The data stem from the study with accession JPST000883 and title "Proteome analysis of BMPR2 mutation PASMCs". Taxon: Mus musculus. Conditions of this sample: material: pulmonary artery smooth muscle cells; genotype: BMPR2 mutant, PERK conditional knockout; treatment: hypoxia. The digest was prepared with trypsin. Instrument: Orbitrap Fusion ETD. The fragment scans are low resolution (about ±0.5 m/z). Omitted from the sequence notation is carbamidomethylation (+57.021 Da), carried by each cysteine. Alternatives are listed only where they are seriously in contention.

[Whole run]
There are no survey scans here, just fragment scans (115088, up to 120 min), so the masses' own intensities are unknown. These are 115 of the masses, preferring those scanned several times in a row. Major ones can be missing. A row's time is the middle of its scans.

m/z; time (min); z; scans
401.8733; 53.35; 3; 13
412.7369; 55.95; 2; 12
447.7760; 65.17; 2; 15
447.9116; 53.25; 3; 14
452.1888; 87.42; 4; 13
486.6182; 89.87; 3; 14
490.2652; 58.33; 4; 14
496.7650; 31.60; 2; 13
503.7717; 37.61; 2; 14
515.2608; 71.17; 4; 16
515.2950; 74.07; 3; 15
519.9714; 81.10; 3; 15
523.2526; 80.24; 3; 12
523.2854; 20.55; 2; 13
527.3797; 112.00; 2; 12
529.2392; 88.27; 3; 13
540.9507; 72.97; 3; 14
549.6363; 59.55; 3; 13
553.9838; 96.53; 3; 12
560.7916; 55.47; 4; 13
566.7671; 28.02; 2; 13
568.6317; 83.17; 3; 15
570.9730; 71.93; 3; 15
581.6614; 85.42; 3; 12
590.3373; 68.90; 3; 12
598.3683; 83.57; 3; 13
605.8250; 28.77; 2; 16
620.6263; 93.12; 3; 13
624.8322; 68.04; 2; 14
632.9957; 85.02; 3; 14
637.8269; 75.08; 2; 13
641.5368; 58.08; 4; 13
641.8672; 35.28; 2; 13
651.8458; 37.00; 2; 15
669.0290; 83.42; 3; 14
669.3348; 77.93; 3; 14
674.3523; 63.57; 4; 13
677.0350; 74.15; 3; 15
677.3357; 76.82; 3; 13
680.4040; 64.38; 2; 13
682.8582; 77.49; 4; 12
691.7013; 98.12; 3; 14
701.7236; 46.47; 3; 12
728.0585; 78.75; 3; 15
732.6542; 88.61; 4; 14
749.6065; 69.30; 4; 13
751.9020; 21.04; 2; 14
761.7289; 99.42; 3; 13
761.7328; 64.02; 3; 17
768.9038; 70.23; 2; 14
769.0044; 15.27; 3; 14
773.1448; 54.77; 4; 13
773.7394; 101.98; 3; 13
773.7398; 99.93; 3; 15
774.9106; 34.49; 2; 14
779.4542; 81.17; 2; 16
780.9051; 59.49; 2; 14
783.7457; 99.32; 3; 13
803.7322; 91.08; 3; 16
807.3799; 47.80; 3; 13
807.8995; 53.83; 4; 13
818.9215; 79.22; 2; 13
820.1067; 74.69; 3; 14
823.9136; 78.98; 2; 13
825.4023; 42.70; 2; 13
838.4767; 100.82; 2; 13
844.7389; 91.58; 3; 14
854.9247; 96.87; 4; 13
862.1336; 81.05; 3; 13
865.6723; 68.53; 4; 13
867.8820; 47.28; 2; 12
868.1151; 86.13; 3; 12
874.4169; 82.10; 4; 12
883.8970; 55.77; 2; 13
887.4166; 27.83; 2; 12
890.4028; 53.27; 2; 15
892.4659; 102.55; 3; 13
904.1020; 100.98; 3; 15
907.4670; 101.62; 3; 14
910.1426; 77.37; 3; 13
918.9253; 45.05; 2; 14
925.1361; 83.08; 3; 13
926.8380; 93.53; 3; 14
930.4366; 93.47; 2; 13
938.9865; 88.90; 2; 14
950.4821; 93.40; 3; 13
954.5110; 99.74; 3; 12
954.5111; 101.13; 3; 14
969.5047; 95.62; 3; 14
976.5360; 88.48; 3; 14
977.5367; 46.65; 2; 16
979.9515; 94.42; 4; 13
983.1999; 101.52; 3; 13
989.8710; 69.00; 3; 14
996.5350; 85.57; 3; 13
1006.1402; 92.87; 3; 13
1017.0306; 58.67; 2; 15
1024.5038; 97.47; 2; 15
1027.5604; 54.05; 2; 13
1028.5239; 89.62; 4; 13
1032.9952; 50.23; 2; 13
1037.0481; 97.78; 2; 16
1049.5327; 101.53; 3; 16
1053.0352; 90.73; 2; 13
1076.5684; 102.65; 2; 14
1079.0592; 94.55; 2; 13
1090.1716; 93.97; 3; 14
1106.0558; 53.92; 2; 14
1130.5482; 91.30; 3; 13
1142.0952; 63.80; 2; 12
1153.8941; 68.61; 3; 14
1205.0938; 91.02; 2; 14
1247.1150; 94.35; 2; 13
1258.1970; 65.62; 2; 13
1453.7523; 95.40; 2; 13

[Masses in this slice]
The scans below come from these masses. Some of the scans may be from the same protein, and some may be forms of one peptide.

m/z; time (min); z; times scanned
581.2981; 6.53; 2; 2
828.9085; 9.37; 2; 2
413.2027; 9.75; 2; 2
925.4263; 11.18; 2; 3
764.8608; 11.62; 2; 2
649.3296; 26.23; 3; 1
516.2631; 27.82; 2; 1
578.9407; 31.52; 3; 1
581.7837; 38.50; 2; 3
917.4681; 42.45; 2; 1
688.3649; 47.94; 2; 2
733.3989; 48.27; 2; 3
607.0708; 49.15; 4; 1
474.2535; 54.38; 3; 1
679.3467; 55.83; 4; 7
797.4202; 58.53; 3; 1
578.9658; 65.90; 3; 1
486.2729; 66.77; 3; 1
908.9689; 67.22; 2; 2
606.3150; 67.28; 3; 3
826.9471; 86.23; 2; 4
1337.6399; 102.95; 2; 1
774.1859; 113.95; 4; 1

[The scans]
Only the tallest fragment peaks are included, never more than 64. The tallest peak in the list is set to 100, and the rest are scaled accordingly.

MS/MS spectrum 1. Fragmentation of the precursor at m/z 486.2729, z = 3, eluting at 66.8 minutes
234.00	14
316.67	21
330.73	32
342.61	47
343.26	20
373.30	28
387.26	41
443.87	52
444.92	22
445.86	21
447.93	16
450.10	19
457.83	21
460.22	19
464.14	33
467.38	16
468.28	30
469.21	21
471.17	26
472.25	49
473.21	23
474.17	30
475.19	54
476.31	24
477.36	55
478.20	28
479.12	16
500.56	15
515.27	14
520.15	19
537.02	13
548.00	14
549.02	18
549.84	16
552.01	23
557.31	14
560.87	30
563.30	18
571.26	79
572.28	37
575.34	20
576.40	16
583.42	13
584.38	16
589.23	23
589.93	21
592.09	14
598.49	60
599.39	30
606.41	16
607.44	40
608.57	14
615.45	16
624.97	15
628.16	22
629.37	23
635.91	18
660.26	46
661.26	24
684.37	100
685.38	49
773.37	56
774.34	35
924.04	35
Fragment matches:
  472.25 y4
  571.26 y5 +V
  684.37 y6 +I
  342.61 y6++
  447.93 y8++ +PI
  549.02 y10++ +DS
  598.49 y11++ +V
  563.30 b5
  660.26 b6 +P
  330.73 b6++
  773.37 b7 +I
  387.26 b7++
  443.87 b8++ +I
  607.44 b11++ +VDI
  234.00 a2
  572.28 y5 13C
  661.26 b6 13C
  685.38 y6 13C
  774.34 b7 13C
Call: NFVDSPIIVDIPK (almost certain)
From: Lysosomal acid glucosylceramidase (Gba1, P17439)

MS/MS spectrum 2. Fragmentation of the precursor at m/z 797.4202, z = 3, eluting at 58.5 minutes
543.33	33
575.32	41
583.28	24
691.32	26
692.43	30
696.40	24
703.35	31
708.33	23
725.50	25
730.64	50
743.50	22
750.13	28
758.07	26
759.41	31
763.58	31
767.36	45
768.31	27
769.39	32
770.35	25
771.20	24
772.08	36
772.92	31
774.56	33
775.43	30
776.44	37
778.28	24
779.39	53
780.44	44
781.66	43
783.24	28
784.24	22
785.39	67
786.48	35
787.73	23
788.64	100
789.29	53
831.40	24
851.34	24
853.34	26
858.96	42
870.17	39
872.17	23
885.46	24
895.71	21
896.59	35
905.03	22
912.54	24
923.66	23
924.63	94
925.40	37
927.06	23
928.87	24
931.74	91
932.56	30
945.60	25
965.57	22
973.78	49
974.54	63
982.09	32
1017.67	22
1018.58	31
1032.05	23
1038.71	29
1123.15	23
Fragment matches:
  575.32 y5
  703.35 y6 +K
  945.60 y8 +EL
  858.96 y15++
  924.63 y16++ +M
  543.33 b5
  787.73 b14++
Call: SLDKVMETQAQVDELKGIMVR (highly likely)
From: Vesicle-associated membrane protein 7 (Vamp7, P70280)

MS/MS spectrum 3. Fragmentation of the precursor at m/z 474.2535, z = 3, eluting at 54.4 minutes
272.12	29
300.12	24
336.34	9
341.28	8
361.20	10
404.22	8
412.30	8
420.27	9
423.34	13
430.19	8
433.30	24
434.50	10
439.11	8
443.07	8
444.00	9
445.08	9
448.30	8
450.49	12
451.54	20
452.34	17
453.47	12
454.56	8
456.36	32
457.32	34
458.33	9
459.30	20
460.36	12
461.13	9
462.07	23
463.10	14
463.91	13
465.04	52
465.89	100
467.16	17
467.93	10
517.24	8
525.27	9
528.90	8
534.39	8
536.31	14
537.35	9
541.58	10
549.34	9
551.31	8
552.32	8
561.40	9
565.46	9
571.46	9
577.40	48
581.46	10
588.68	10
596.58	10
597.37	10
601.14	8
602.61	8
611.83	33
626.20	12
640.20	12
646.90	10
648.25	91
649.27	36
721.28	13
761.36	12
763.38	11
Fragment matches:
  525.27 y10++
  611.83 y12++ +AT
  646.90 y13++ +A
  459.30 b5
  465.89 b10++
Call: QAATSSTIGLLCAK (about even); or LWSLAEIATSSDK (less likely)
Different peptides fit this precursor.
From: Maestro heat-like repeat-containing protein family member 2B (Mroh2b, Q7M6Y6), if the peptide is right

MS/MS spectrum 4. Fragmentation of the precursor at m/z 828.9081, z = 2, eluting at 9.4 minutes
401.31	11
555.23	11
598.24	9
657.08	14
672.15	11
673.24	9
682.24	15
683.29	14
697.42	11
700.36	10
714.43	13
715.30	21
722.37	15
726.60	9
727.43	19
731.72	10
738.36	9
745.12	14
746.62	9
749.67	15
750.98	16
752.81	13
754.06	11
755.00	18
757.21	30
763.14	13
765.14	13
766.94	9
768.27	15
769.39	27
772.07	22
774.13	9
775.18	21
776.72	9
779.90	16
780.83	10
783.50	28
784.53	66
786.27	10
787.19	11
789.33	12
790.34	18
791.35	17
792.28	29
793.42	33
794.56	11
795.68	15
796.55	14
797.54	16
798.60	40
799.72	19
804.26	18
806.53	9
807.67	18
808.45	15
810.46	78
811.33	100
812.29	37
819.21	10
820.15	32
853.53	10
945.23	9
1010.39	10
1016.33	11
Fragment matches:
  804.26 y7
  1016.33 y9 +PD
  738.36 b7
  853.53 b8 +D
  820.15 prec-H2O++
Call: KTDAPQPDVKDEEGK (highly likely)
From: Calnexin (Canx, P35564)

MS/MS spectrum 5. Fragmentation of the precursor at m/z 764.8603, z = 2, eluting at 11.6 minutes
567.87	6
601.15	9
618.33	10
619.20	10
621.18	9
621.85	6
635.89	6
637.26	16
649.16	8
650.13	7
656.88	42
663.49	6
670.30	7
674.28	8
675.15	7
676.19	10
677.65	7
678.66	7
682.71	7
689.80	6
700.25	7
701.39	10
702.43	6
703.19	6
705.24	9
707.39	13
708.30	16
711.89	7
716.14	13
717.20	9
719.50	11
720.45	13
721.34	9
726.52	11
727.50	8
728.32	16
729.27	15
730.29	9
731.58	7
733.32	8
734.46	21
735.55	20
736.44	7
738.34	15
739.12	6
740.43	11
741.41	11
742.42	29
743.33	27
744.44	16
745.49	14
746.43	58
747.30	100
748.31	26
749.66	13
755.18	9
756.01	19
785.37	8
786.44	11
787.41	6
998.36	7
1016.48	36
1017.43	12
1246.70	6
Fragment matches:
  705.24 y6
  1016.48 y9 +PDV
  656.88 y12++ +APQ
  786.44 y7-H2O
  998.36 y9-H2O
  707.39 b7-H2O
  708.30 b7-NH3
  756.01 prec-H2O++
  1017.43 y9 13C
Call: TDAPQPDVKDEEGK (highly likely)
From: Calnexin (Canx, P35564)

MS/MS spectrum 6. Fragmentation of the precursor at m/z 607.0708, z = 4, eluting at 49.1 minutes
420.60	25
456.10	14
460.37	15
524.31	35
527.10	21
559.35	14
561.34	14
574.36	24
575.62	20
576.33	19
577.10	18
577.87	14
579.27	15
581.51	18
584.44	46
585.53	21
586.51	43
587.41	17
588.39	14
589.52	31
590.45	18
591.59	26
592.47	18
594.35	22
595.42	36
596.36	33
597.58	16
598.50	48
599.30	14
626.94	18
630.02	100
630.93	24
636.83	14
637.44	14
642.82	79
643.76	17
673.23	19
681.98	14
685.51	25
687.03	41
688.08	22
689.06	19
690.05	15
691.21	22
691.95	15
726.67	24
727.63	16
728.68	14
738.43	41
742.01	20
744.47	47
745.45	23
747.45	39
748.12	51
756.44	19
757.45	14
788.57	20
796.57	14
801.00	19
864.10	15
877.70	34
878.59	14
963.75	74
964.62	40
Fragment matches:
  586.51 y4
  756.44 y6 +GI
  524.31 y8++ +YQ
  630.02 y10++ +PN
  687.03 y11++ +N
  744.47 y12++ +D
  801.00 y13++ +I
  963.75 y16++ +PPM
  642.82 y16+++
  747.45 y18+++ +WK
  584.44 b10++
  864.10 b15++
  738.43 y6-H2O
  587.41 y4 13C
Call: GKWKPPMIDNPNYQGIWKPR (almost certain)
From: Calnexin (Canx, P35564)

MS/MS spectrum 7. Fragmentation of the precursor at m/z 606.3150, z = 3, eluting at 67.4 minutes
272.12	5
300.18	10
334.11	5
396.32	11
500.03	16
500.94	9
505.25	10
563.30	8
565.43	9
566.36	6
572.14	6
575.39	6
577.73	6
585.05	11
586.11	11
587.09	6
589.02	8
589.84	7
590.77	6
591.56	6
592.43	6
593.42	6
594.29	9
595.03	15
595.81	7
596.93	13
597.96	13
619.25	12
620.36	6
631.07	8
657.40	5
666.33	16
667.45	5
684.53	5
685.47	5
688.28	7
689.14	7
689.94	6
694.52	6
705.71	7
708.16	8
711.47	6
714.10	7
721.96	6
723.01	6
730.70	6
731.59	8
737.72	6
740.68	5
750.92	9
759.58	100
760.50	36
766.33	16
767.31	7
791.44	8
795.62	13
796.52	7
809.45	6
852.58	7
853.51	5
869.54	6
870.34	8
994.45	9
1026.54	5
Fragment matches:
  563.30 y5
  791.44 y7 +PM
  396.32 y7++
  565.43 y10++ +KPL
  631.07 y11++ +M
  666.33 y12++ +A
  759.58 y14++ +GE
  852.58 y15++ +W
  300.18 b2 +LW
  688.28 b6
  1026.54 b9 +KPL
  272.12 a2
  505.25 b9-NH3++ or b9-H2O++
Call: LWGEAMKPLPMMSGLR (almost certain)
From: Potassium voltage-gated channel subfamily E member 4 (Kcne4, Q9WTW3)

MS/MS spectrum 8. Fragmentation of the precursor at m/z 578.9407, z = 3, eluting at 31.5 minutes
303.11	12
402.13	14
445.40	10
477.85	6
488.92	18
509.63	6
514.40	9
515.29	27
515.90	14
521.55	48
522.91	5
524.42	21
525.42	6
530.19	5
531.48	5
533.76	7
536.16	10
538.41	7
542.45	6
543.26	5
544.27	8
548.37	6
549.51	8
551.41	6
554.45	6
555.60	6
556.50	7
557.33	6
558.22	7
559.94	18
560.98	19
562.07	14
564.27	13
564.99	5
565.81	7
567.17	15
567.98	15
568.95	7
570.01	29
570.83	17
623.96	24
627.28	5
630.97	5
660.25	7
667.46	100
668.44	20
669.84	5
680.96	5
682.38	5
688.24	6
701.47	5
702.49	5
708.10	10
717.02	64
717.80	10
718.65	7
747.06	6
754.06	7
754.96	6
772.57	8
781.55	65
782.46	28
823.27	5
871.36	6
Fragment matches:
  488.92 y9++
  524.42 y10++ +A
  559.94 y11++ +A
  623.96 y12++ +Q
  667.46 y13++ +S
  717.02 y14++ +V
  781.55 y15++ +E
  521.55 y15+++
  303.11 b2 +(ac)-ME
  402.13 b3 +V
  688.24 b6 +SQA
  445.40 y8++ or y13+++
Call: (ac)-MEVSQAASGTDGVRER (highly likely)
From: Sarcoplasmic/endoplasmic reticulum calcium ATPase regulator ARLN (Arln, Q99M08)

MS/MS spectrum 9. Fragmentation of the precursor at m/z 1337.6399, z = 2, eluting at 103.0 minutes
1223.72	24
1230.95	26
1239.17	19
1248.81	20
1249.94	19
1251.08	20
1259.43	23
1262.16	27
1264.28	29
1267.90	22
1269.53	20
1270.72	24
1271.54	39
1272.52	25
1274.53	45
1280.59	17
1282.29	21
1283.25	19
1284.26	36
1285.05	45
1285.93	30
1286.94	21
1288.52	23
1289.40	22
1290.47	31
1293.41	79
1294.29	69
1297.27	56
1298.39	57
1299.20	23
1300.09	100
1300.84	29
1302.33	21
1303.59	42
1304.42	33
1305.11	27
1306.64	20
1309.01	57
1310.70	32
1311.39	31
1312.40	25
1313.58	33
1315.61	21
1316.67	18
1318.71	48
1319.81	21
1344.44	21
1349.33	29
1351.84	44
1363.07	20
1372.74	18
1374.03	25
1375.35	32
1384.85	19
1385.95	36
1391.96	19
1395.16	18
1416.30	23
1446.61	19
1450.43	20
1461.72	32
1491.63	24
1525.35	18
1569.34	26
Fragment matches: -
Call: unknown

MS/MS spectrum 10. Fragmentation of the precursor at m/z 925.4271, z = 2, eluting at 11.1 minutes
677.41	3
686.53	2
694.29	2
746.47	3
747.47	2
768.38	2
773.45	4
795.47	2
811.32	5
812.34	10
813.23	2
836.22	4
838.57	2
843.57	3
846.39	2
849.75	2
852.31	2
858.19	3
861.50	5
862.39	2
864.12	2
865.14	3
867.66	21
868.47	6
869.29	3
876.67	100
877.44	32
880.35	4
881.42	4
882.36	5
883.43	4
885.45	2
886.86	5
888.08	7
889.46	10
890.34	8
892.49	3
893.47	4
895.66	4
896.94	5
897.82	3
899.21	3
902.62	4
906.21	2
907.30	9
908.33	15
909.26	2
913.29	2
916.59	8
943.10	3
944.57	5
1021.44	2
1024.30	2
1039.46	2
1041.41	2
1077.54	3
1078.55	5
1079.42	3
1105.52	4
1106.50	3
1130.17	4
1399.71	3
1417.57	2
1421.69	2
Fragment matches: -
Call: unknown

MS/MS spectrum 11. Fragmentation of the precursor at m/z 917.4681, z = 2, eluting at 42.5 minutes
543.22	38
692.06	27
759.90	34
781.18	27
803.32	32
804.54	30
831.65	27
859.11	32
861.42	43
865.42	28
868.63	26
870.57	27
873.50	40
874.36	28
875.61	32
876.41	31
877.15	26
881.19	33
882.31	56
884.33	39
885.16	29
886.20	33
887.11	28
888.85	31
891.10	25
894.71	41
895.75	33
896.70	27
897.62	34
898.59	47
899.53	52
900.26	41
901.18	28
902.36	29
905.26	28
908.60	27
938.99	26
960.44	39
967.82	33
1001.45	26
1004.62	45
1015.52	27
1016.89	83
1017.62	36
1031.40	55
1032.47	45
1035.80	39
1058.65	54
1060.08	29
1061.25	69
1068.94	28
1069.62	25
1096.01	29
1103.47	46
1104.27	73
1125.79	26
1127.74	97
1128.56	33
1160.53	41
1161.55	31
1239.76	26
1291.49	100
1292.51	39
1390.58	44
Fragment matches:
  1031.40 y9
  1160.53 y10 +E
  1291.49 y11 +M
  1390.58 y12 +V
  759.90 y13++ +K
  543.22 b5
  803.32 b7 +ME
  1103.47 b10 +TQA
  908.60 prec-H2O++
  1161.55 y10 13C
  1292.51 y11 13C
Call: SLDKVMETQAQVDELK (almost certain)
From: Vesicle-associated membrane protein 7 (Vamp7, P70280)

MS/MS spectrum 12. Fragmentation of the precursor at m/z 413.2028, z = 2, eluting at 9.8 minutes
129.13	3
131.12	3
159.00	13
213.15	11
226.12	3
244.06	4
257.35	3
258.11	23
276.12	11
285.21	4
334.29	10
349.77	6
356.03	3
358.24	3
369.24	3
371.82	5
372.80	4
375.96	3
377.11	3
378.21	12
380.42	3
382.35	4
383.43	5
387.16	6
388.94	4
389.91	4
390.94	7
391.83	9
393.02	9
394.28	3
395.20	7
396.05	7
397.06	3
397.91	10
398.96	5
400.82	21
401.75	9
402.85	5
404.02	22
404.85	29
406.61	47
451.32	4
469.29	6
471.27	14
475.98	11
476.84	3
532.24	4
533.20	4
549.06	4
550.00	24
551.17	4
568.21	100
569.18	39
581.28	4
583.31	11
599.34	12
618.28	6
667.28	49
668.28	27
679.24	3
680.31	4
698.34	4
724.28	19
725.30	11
Fragment matches:
  276.12 y2 +EK
  568.21 y4 +YE
  667.28 y5 +V
  334.29 y5++
  724.28 y6 +G
  159.00 b2 +TG
  258.11 b3 +V
  679.24 b6 +YEE
  129.13 y1-H2O
  387.16 y3-H2O
  532.24 b5-H2O
  131.12 a2
  404.02 prec-H2O++
  569.18 y4 13C
  668.28 y5 13C
  725.30 y6 13C
Call: TGVYEEK (almost certain)
From: Calnexin (Canx, P35564)

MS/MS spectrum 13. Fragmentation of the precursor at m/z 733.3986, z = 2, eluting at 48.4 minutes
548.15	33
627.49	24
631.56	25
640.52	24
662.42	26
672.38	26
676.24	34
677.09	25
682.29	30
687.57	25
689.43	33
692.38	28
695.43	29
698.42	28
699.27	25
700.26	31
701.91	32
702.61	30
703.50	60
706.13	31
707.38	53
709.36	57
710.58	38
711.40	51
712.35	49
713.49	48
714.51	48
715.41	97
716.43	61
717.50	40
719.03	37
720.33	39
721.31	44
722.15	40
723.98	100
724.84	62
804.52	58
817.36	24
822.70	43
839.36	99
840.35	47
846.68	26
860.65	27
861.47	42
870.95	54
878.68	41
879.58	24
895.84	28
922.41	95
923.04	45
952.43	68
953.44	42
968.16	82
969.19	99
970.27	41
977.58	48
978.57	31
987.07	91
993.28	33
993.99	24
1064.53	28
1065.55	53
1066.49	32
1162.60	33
Fragment matches:
  548.15 y4
  676.24 y5 +K
  839.36 y6 +Y
  952.43 y7 +L
  1065.55 y8 +L
  627.49 b6
  1162.60 b10
  840.35 y6 13C
  953.44 y7 13C
  1066.49 y8 13C
Call: SSLLLLYKDEER (almost certain)
From: Potassium voltage-gated channel subfamily E member 4 (Kcne4, Q9WTW3)

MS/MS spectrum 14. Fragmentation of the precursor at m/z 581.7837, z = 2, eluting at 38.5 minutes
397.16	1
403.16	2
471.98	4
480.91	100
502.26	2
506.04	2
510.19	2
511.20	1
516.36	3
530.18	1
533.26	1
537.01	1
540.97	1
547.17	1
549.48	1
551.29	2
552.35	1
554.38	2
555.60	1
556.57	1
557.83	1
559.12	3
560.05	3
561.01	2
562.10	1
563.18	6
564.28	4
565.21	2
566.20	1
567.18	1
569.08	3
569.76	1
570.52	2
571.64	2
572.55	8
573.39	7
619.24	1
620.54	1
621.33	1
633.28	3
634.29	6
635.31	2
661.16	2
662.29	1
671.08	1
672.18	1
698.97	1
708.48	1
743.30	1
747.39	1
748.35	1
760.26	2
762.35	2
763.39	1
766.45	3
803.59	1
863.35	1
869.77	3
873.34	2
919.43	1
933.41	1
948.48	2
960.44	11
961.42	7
Fragment matches:
  502.26 y4
  960.44 y8
  480.91 y8++
  516.36 y9++ +A
  572.55 prec-H2O++
  961.42 y8 13C
Call: MAPTEMVIDR (almost certain)
From: Plasminogen activator inhibitor 1 (Serpine1, P22777)

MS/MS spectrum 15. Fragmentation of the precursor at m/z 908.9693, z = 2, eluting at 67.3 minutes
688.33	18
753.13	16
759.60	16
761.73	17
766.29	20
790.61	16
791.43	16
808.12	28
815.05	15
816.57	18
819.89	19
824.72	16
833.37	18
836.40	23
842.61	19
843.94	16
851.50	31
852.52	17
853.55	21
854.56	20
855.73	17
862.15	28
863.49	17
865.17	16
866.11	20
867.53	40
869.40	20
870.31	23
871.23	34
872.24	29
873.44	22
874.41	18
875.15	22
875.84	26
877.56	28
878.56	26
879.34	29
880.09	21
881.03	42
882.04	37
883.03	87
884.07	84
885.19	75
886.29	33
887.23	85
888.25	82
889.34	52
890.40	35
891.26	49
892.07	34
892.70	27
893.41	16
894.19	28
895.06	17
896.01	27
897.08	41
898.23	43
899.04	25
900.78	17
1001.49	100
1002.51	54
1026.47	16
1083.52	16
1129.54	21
Fragment matches:
  1001.49 y9
  1129.54 y10 +K
  688.33 b6
  816.57 b7 +K
  1026.47 b9 +PL
  1002.51 y9 13C
Call: LWGEAMKPLPMMSGLR (highly likely)
From: Potassium voltage-gated channel subfamily E member 4 (Kcne4, Q9WTW3)

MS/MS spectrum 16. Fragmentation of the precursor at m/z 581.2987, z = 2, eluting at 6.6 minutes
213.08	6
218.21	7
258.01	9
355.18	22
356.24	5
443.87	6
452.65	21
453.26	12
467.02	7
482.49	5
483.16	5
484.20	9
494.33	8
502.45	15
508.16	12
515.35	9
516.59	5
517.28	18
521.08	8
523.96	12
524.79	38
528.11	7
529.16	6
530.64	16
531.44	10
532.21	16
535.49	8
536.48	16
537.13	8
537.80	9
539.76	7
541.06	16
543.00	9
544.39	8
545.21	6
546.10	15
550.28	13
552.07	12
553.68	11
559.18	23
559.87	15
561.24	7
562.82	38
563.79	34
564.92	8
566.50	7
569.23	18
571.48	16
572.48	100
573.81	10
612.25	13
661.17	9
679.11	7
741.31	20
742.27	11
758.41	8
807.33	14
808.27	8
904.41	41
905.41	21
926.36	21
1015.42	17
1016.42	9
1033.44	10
Compared with scan 12, this peptide measures about 336.19 Da heavier. Recurring here: scan 12's b3 and b6. Moved by the same mass, divided by the ion's charge: that scan's y2 to 612.25 (y5 here), y4 to 904.41 (y7 here), y5++ to 502.45 (y8++ here).
Fragment matches:
  218.21 y2 +AK
  355.18 y3 +H
  483.16 y4 +K
  612.25 y5 +E
  741.31 y6 +E
  904.41 y7 +Y
  452.65 y7++
  502.45 y8++ +V
  530.64 y9++ +G
  258.01 b3 +TGV
  550.28 b5 +YE
  679.11 b6 +E
  807.33 b7 +K
  1015.42 b9 +HA
  532.21 b5-H2O
  661.17 b6-H2O
  926.36 b8-H2O
  572.48 prec-H2O++
  356.24 y3 13C
  742.27 y6 13C
  808.27 b7 13C
  905.41 y7 13C
  1016.42 b9 13C
Call: TGVYEEKHAK (almost certain)
From: Calnexin (Canx, P35564)

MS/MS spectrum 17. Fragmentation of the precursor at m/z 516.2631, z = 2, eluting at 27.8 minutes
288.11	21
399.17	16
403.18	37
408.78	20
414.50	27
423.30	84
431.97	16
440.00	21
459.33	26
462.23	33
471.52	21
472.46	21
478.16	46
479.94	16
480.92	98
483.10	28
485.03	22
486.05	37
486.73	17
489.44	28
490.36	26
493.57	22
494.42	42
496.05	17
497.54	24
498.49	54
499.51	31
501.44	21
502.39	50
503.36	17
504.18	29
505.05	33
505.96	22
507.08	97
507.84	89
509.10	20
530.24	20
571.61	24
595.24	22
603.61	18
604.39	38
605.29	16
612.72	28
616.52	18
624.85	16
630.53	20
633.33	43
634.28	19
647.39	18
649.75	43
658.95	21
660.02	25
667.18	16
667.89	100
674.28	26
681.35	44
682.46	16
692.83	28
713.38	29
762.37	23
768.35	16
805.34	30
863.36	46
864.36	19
Fragment matches:
  403.18 y3 +IDR
  502.39 y4 +V
  633.33 y5 +M
  762.37 y6 +E
  863.36 y7 +T
  480.92 y8++ +P
  399.17 b4
  530.24 b5 +M
  507.08 prec-H2O++
  503.36 y4 13C
  634.28 y5 13C
  864.36 y7 13C
Call: APTEMVIDR (almost certain)
From: Plasminogen activator inhibitor 1 (Serpine1, P22777)

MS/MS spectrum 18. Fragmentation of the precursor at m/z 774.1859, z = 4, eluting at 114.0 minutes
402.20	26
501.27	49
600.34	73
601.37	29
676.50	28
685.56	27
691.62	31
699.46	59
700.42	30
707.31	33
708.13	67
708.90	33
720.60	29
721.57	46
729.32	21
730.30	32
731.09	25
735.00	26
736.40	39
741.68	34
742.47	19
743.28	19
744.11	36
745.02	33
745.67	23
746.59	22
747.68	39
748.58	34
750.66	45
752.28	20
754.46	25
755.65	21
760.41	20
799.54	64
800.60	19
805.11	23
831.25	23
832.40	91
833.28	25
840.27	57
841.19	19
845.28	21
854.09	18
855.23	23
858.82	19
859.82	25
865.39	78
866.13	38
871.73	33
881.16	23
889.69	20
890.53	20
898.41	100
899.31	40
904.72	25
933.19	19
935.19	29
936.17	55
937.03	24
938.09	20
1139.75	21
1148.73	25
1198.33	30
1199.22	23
Fragment matches:
  402.20 y3 +LNR
  501.27 y4 +V
  600.34 y5 +V
  699.46 y6 +V
  691.62 y13++
  840.27 y16++ +ALL
  889.69 y17++ +V
  904.72 y26+++
  744.11 b15++
  935.19 b18++ +LLR
  1148.73 b23++
  1198.33 b24++ +V
  735.00 b15-H2O++
  1139.75 b23-H2O++
  601.37 y5 13C
  700.42 y6 13C
Call: VALVASESTDLETVALLRPDGSAVVVVLNR (almost certain)
From: Lysosomal acid glucosylceramidase (Gba1, P17439)

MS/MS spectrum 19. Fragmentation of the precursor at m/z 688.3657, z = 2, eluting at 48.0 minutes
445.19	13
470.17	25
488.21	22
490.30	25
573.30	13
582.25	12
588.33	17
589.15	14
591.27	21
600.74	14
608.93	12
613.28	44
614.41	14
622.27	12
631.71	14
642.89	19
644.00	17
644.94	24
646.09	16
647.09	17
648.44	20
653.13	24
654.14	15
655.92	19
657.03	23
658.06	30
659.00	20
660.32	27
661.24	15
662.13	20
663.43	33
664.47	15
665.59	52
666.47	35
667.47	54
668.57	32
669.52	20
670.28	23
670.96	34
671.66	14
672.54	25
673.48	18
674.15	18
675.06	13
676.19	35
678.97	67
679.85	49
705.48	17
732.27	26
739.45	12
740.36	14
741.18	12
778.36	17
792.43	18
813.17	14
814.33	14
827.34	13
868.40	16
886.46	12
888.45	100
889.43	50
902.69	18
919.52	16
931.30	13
Fragment matches:
  490.30 y4
  591.27 y5 +T
  888.45 y8 +PSL
  488.21 b5
  886.46 b9
  573.30 y5-H2O
  470.17 b5-H2O
  868.40 b9-H2O
  889.43 y8 13C
Call: SLGTEPSLTPAFR (highly likely)
From: Inositol 1,4,5-trisphosphate receptor-interacting protein-like 2 (Itpripl2, Q3UV16)

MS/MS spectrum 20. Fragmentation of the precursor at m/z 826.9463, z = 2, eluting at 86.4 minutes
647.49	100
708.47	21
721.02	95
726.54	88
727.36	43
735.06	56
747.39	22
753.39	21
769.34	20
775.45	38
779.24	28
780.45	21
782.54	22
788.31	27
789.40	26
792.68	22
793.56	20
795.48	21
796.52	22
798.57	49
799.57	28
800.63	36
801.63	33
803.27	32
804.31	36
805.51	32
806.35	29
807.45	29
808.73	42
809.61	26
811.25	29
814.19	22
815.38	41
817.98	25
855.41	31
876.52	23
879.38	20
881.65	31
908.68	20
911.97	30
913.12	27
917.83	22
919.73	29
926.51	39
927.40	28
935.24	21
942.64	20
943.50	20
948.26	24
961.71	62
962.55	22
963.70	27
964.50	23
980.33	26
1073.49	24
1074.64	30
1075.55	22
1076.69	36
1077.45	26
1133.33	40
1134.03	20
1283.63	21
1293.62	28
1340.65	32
Fragment matches:
  855.41 y6
  926.51 y7 +A
  1073.49 y8 +F
  1283.63 y10 +PL
  1340.65 y11 +G
  735.06 y12++ +Q
  798.57 b8
  961.71 b9 +Y
  1074.64 b10 +I
  817.98 prec-H2O++
  799.57 b8 13C
  927.40 y7 13C
  962.55 b9 13C
  1075.55 b10 13C
Call: ALQGPLFAYIQEFR (almost certain)
From: Arrestin domain-containing protein 3 (Arrdc3, Q7TPQ9)

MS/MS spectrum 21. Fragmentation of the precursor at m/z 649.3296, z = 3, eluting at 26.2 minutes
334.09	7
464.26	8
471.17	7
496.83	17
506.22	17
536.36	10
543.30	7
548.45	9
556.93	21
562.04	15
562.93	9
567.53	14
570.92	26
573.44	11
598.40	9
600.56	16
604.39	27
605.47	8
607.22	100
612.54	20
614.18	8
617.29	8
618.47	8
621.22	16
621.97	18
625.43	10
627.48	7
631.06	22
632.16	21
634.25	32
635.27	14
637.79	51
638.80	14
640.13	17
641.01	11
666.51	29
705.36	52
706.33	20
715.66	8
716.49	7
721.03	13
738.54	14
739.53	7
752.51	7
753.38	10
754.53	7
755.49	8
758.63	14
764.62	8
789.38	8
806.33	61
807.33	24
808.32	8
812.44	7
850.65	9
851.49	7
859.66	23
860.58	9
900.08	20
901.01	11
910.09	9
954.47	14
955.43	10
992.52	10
Fragment matches:
  506.22 y5
  634.25 y6 +Q
  705.36 y7 +A
  806.33 y8 +T
  992.52 y9 +W
  496.83 y9++
  738.54 y14++
  859.66 y16++ +NQ
  471.17 b4
  954.47 b9
  570.92 b10++ +W
  621.22 b11++ +T
  721.03 b13++ +AQ
  764.62 b14++ +S
  617.29 y6-NH3
  789.38 y8-NH3
  755.49 b14-H2O++
  812.44 b15-H2O++
  635.27 y6 13C
  706.33 y7 13C
  807.33 y8 13C
  955.43 b9 13C
Call: LDNQGKINAWTAQSNSAK (almost certain)
From: Lactadherin (Mfge8, P21956)

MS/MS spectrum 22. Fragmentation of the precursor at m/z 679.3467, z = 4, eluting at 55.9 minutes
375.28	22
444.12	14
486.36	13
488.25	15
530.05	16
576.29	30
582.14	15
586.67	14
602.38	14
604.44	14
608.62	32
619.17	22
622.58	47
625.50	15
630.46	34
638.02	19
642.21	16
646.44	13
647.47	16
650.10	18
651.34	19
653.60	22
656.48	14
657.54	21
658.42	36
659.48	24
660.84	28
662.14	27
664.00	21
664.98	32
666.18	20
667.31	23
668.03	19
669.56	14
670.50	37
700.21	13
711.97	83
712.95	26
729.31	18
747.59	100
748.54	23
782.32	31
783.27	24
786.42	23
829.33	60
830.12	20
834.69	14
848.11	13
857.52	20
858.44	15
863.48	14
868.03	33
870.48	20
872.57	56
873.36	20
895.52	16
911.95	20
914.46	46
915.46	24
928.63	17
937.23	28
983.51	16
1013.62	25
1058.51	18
Fragment matches: -
Call: no reliable match

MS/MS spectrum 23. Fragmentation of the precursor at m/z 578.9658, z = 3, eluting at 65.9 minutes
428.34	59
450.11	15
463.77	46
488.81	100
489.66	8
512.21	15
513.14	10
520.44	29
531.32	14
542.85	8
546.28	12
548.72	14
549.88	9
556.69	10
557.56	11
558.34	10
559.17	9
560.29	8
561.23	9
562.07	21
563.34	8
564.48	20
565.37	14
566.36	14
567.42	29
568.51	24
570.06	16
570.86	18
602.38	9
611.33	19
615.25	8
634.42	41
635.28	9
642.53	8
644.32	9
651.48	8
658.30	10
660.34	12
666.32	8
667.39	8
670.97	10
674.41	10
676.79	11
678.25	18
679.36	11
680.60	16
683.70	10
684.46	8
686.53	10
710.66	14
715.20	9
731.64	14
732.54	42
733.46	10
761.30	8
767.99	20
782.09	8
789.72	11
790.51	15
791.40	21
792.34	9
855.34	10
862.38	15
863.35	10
Fragment matches:
  611.33 y5
  855.34 y7 +PF
  428.34 y7++
  463.77 y8++ +A
  520.44 y9++ +L
  634.42 y11++ +DL
  732.54 y13++ +PV
  488.81 y13+++
  767.99 y14++ +A
Call: EAAPVDLLAPFDPHSR (almost certain)
From: Inositol 1,4,5-trisphosphate receptor-interacting protein-like 2 (Itpripl2, Q3UV16)

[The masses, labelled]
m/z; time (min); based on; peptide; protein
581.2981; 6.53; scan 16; TGVYEEKHAK; Canx
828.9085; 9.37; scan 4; KTDAPQPDVKDEEGK; Canx
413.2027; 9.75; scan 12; TGVYEEK; Canx
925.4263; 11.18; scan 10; no label; -
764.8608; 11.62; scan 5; TDAPQPDVKDEEGK; Canx
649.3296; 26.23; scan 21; LDNQGKINAWTAQSNSAK; Mfge8
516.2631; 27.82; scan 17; APTEMVIDR; Serpine1
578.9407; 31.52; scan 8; (ac)-MEVSQAASGTDGVRER; Arln
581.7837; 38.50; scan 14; MAPTEMVIDR; Serpine1
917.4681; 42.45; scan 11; SLDKVMETQAQVDELK; Vamp7
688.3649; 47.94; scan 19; SLGTEPSLTPAFR; Itpripl2
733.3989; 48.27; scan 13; SSLLLLYKDEER; Kcne4
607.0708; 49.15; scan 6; GKWKPPMIDNPNYQGIWKPR; Canx
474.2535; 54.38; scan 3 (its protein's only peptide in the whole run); QAATSSTIGLLCAK (only a guess); Mroh2b, if the peptide is right (rests on one peptide)
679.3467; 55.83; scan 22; no label; -
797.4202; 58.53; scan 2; SLDKVMETQAQVDELKGIMVR; Vamp7
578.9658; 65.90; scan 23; EAAPVDLLAPFDPHSR; Itpripl2
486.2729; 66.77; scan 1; NFVDSPIIVDIPK; Gba1
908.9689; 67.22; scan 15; LWGEAMKPLPMMSGLR; Kcne4
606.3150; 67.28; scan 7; LWGEAMKPLPMMSGLR; Kcne4
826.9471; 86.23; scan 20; ALQGPLFAYIQEFR; Arrdc3
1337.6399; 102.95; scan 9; no label; -
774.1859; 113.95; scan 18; VALVASESTDLETVALLRPDGSAVVVVLNR; Gba1

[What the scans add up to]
- Scans 1 and 18: 2 peptides of Lysosomal acid glucosylceramidase (Gba1, P17439). These scans cover residues 414-426 and 452-481 of its 515 residues.
- Scans 2 and 11: 2 peptides of Vesicle-associated membrane protein 7 (Vamp7, P70280). These scans cover residues 122-142 of its 220 residues.
- Scans 4, 5, 6, 12 and 16: 5 peptides of Calnexin (Canx, P35564). These scans cover residues 212-221, 382-401 and 517-531 of its 591 residues.
- Scans 7, 13 and 15: 2 peptides of Potassium voltage-gated channel subfamily E member 4 (Kcne4, Q9WTW3). These scans cover residues 67-94 of its 170 residues.
- Scans 14 and 17: 2 peptides of Plasminogen activator inhibitor 1 (Serpine1, P22777). These scans cover residues 370-379 of its 402 residues.
- Scans 19 and 23: 2 peptides of Inositol 1,4,5-trisphosphate receptor-interacting protein-like 2 (Itpripl2, Q3UV16). These scans cover residues 192-204 and 474-489 of its 535 residues.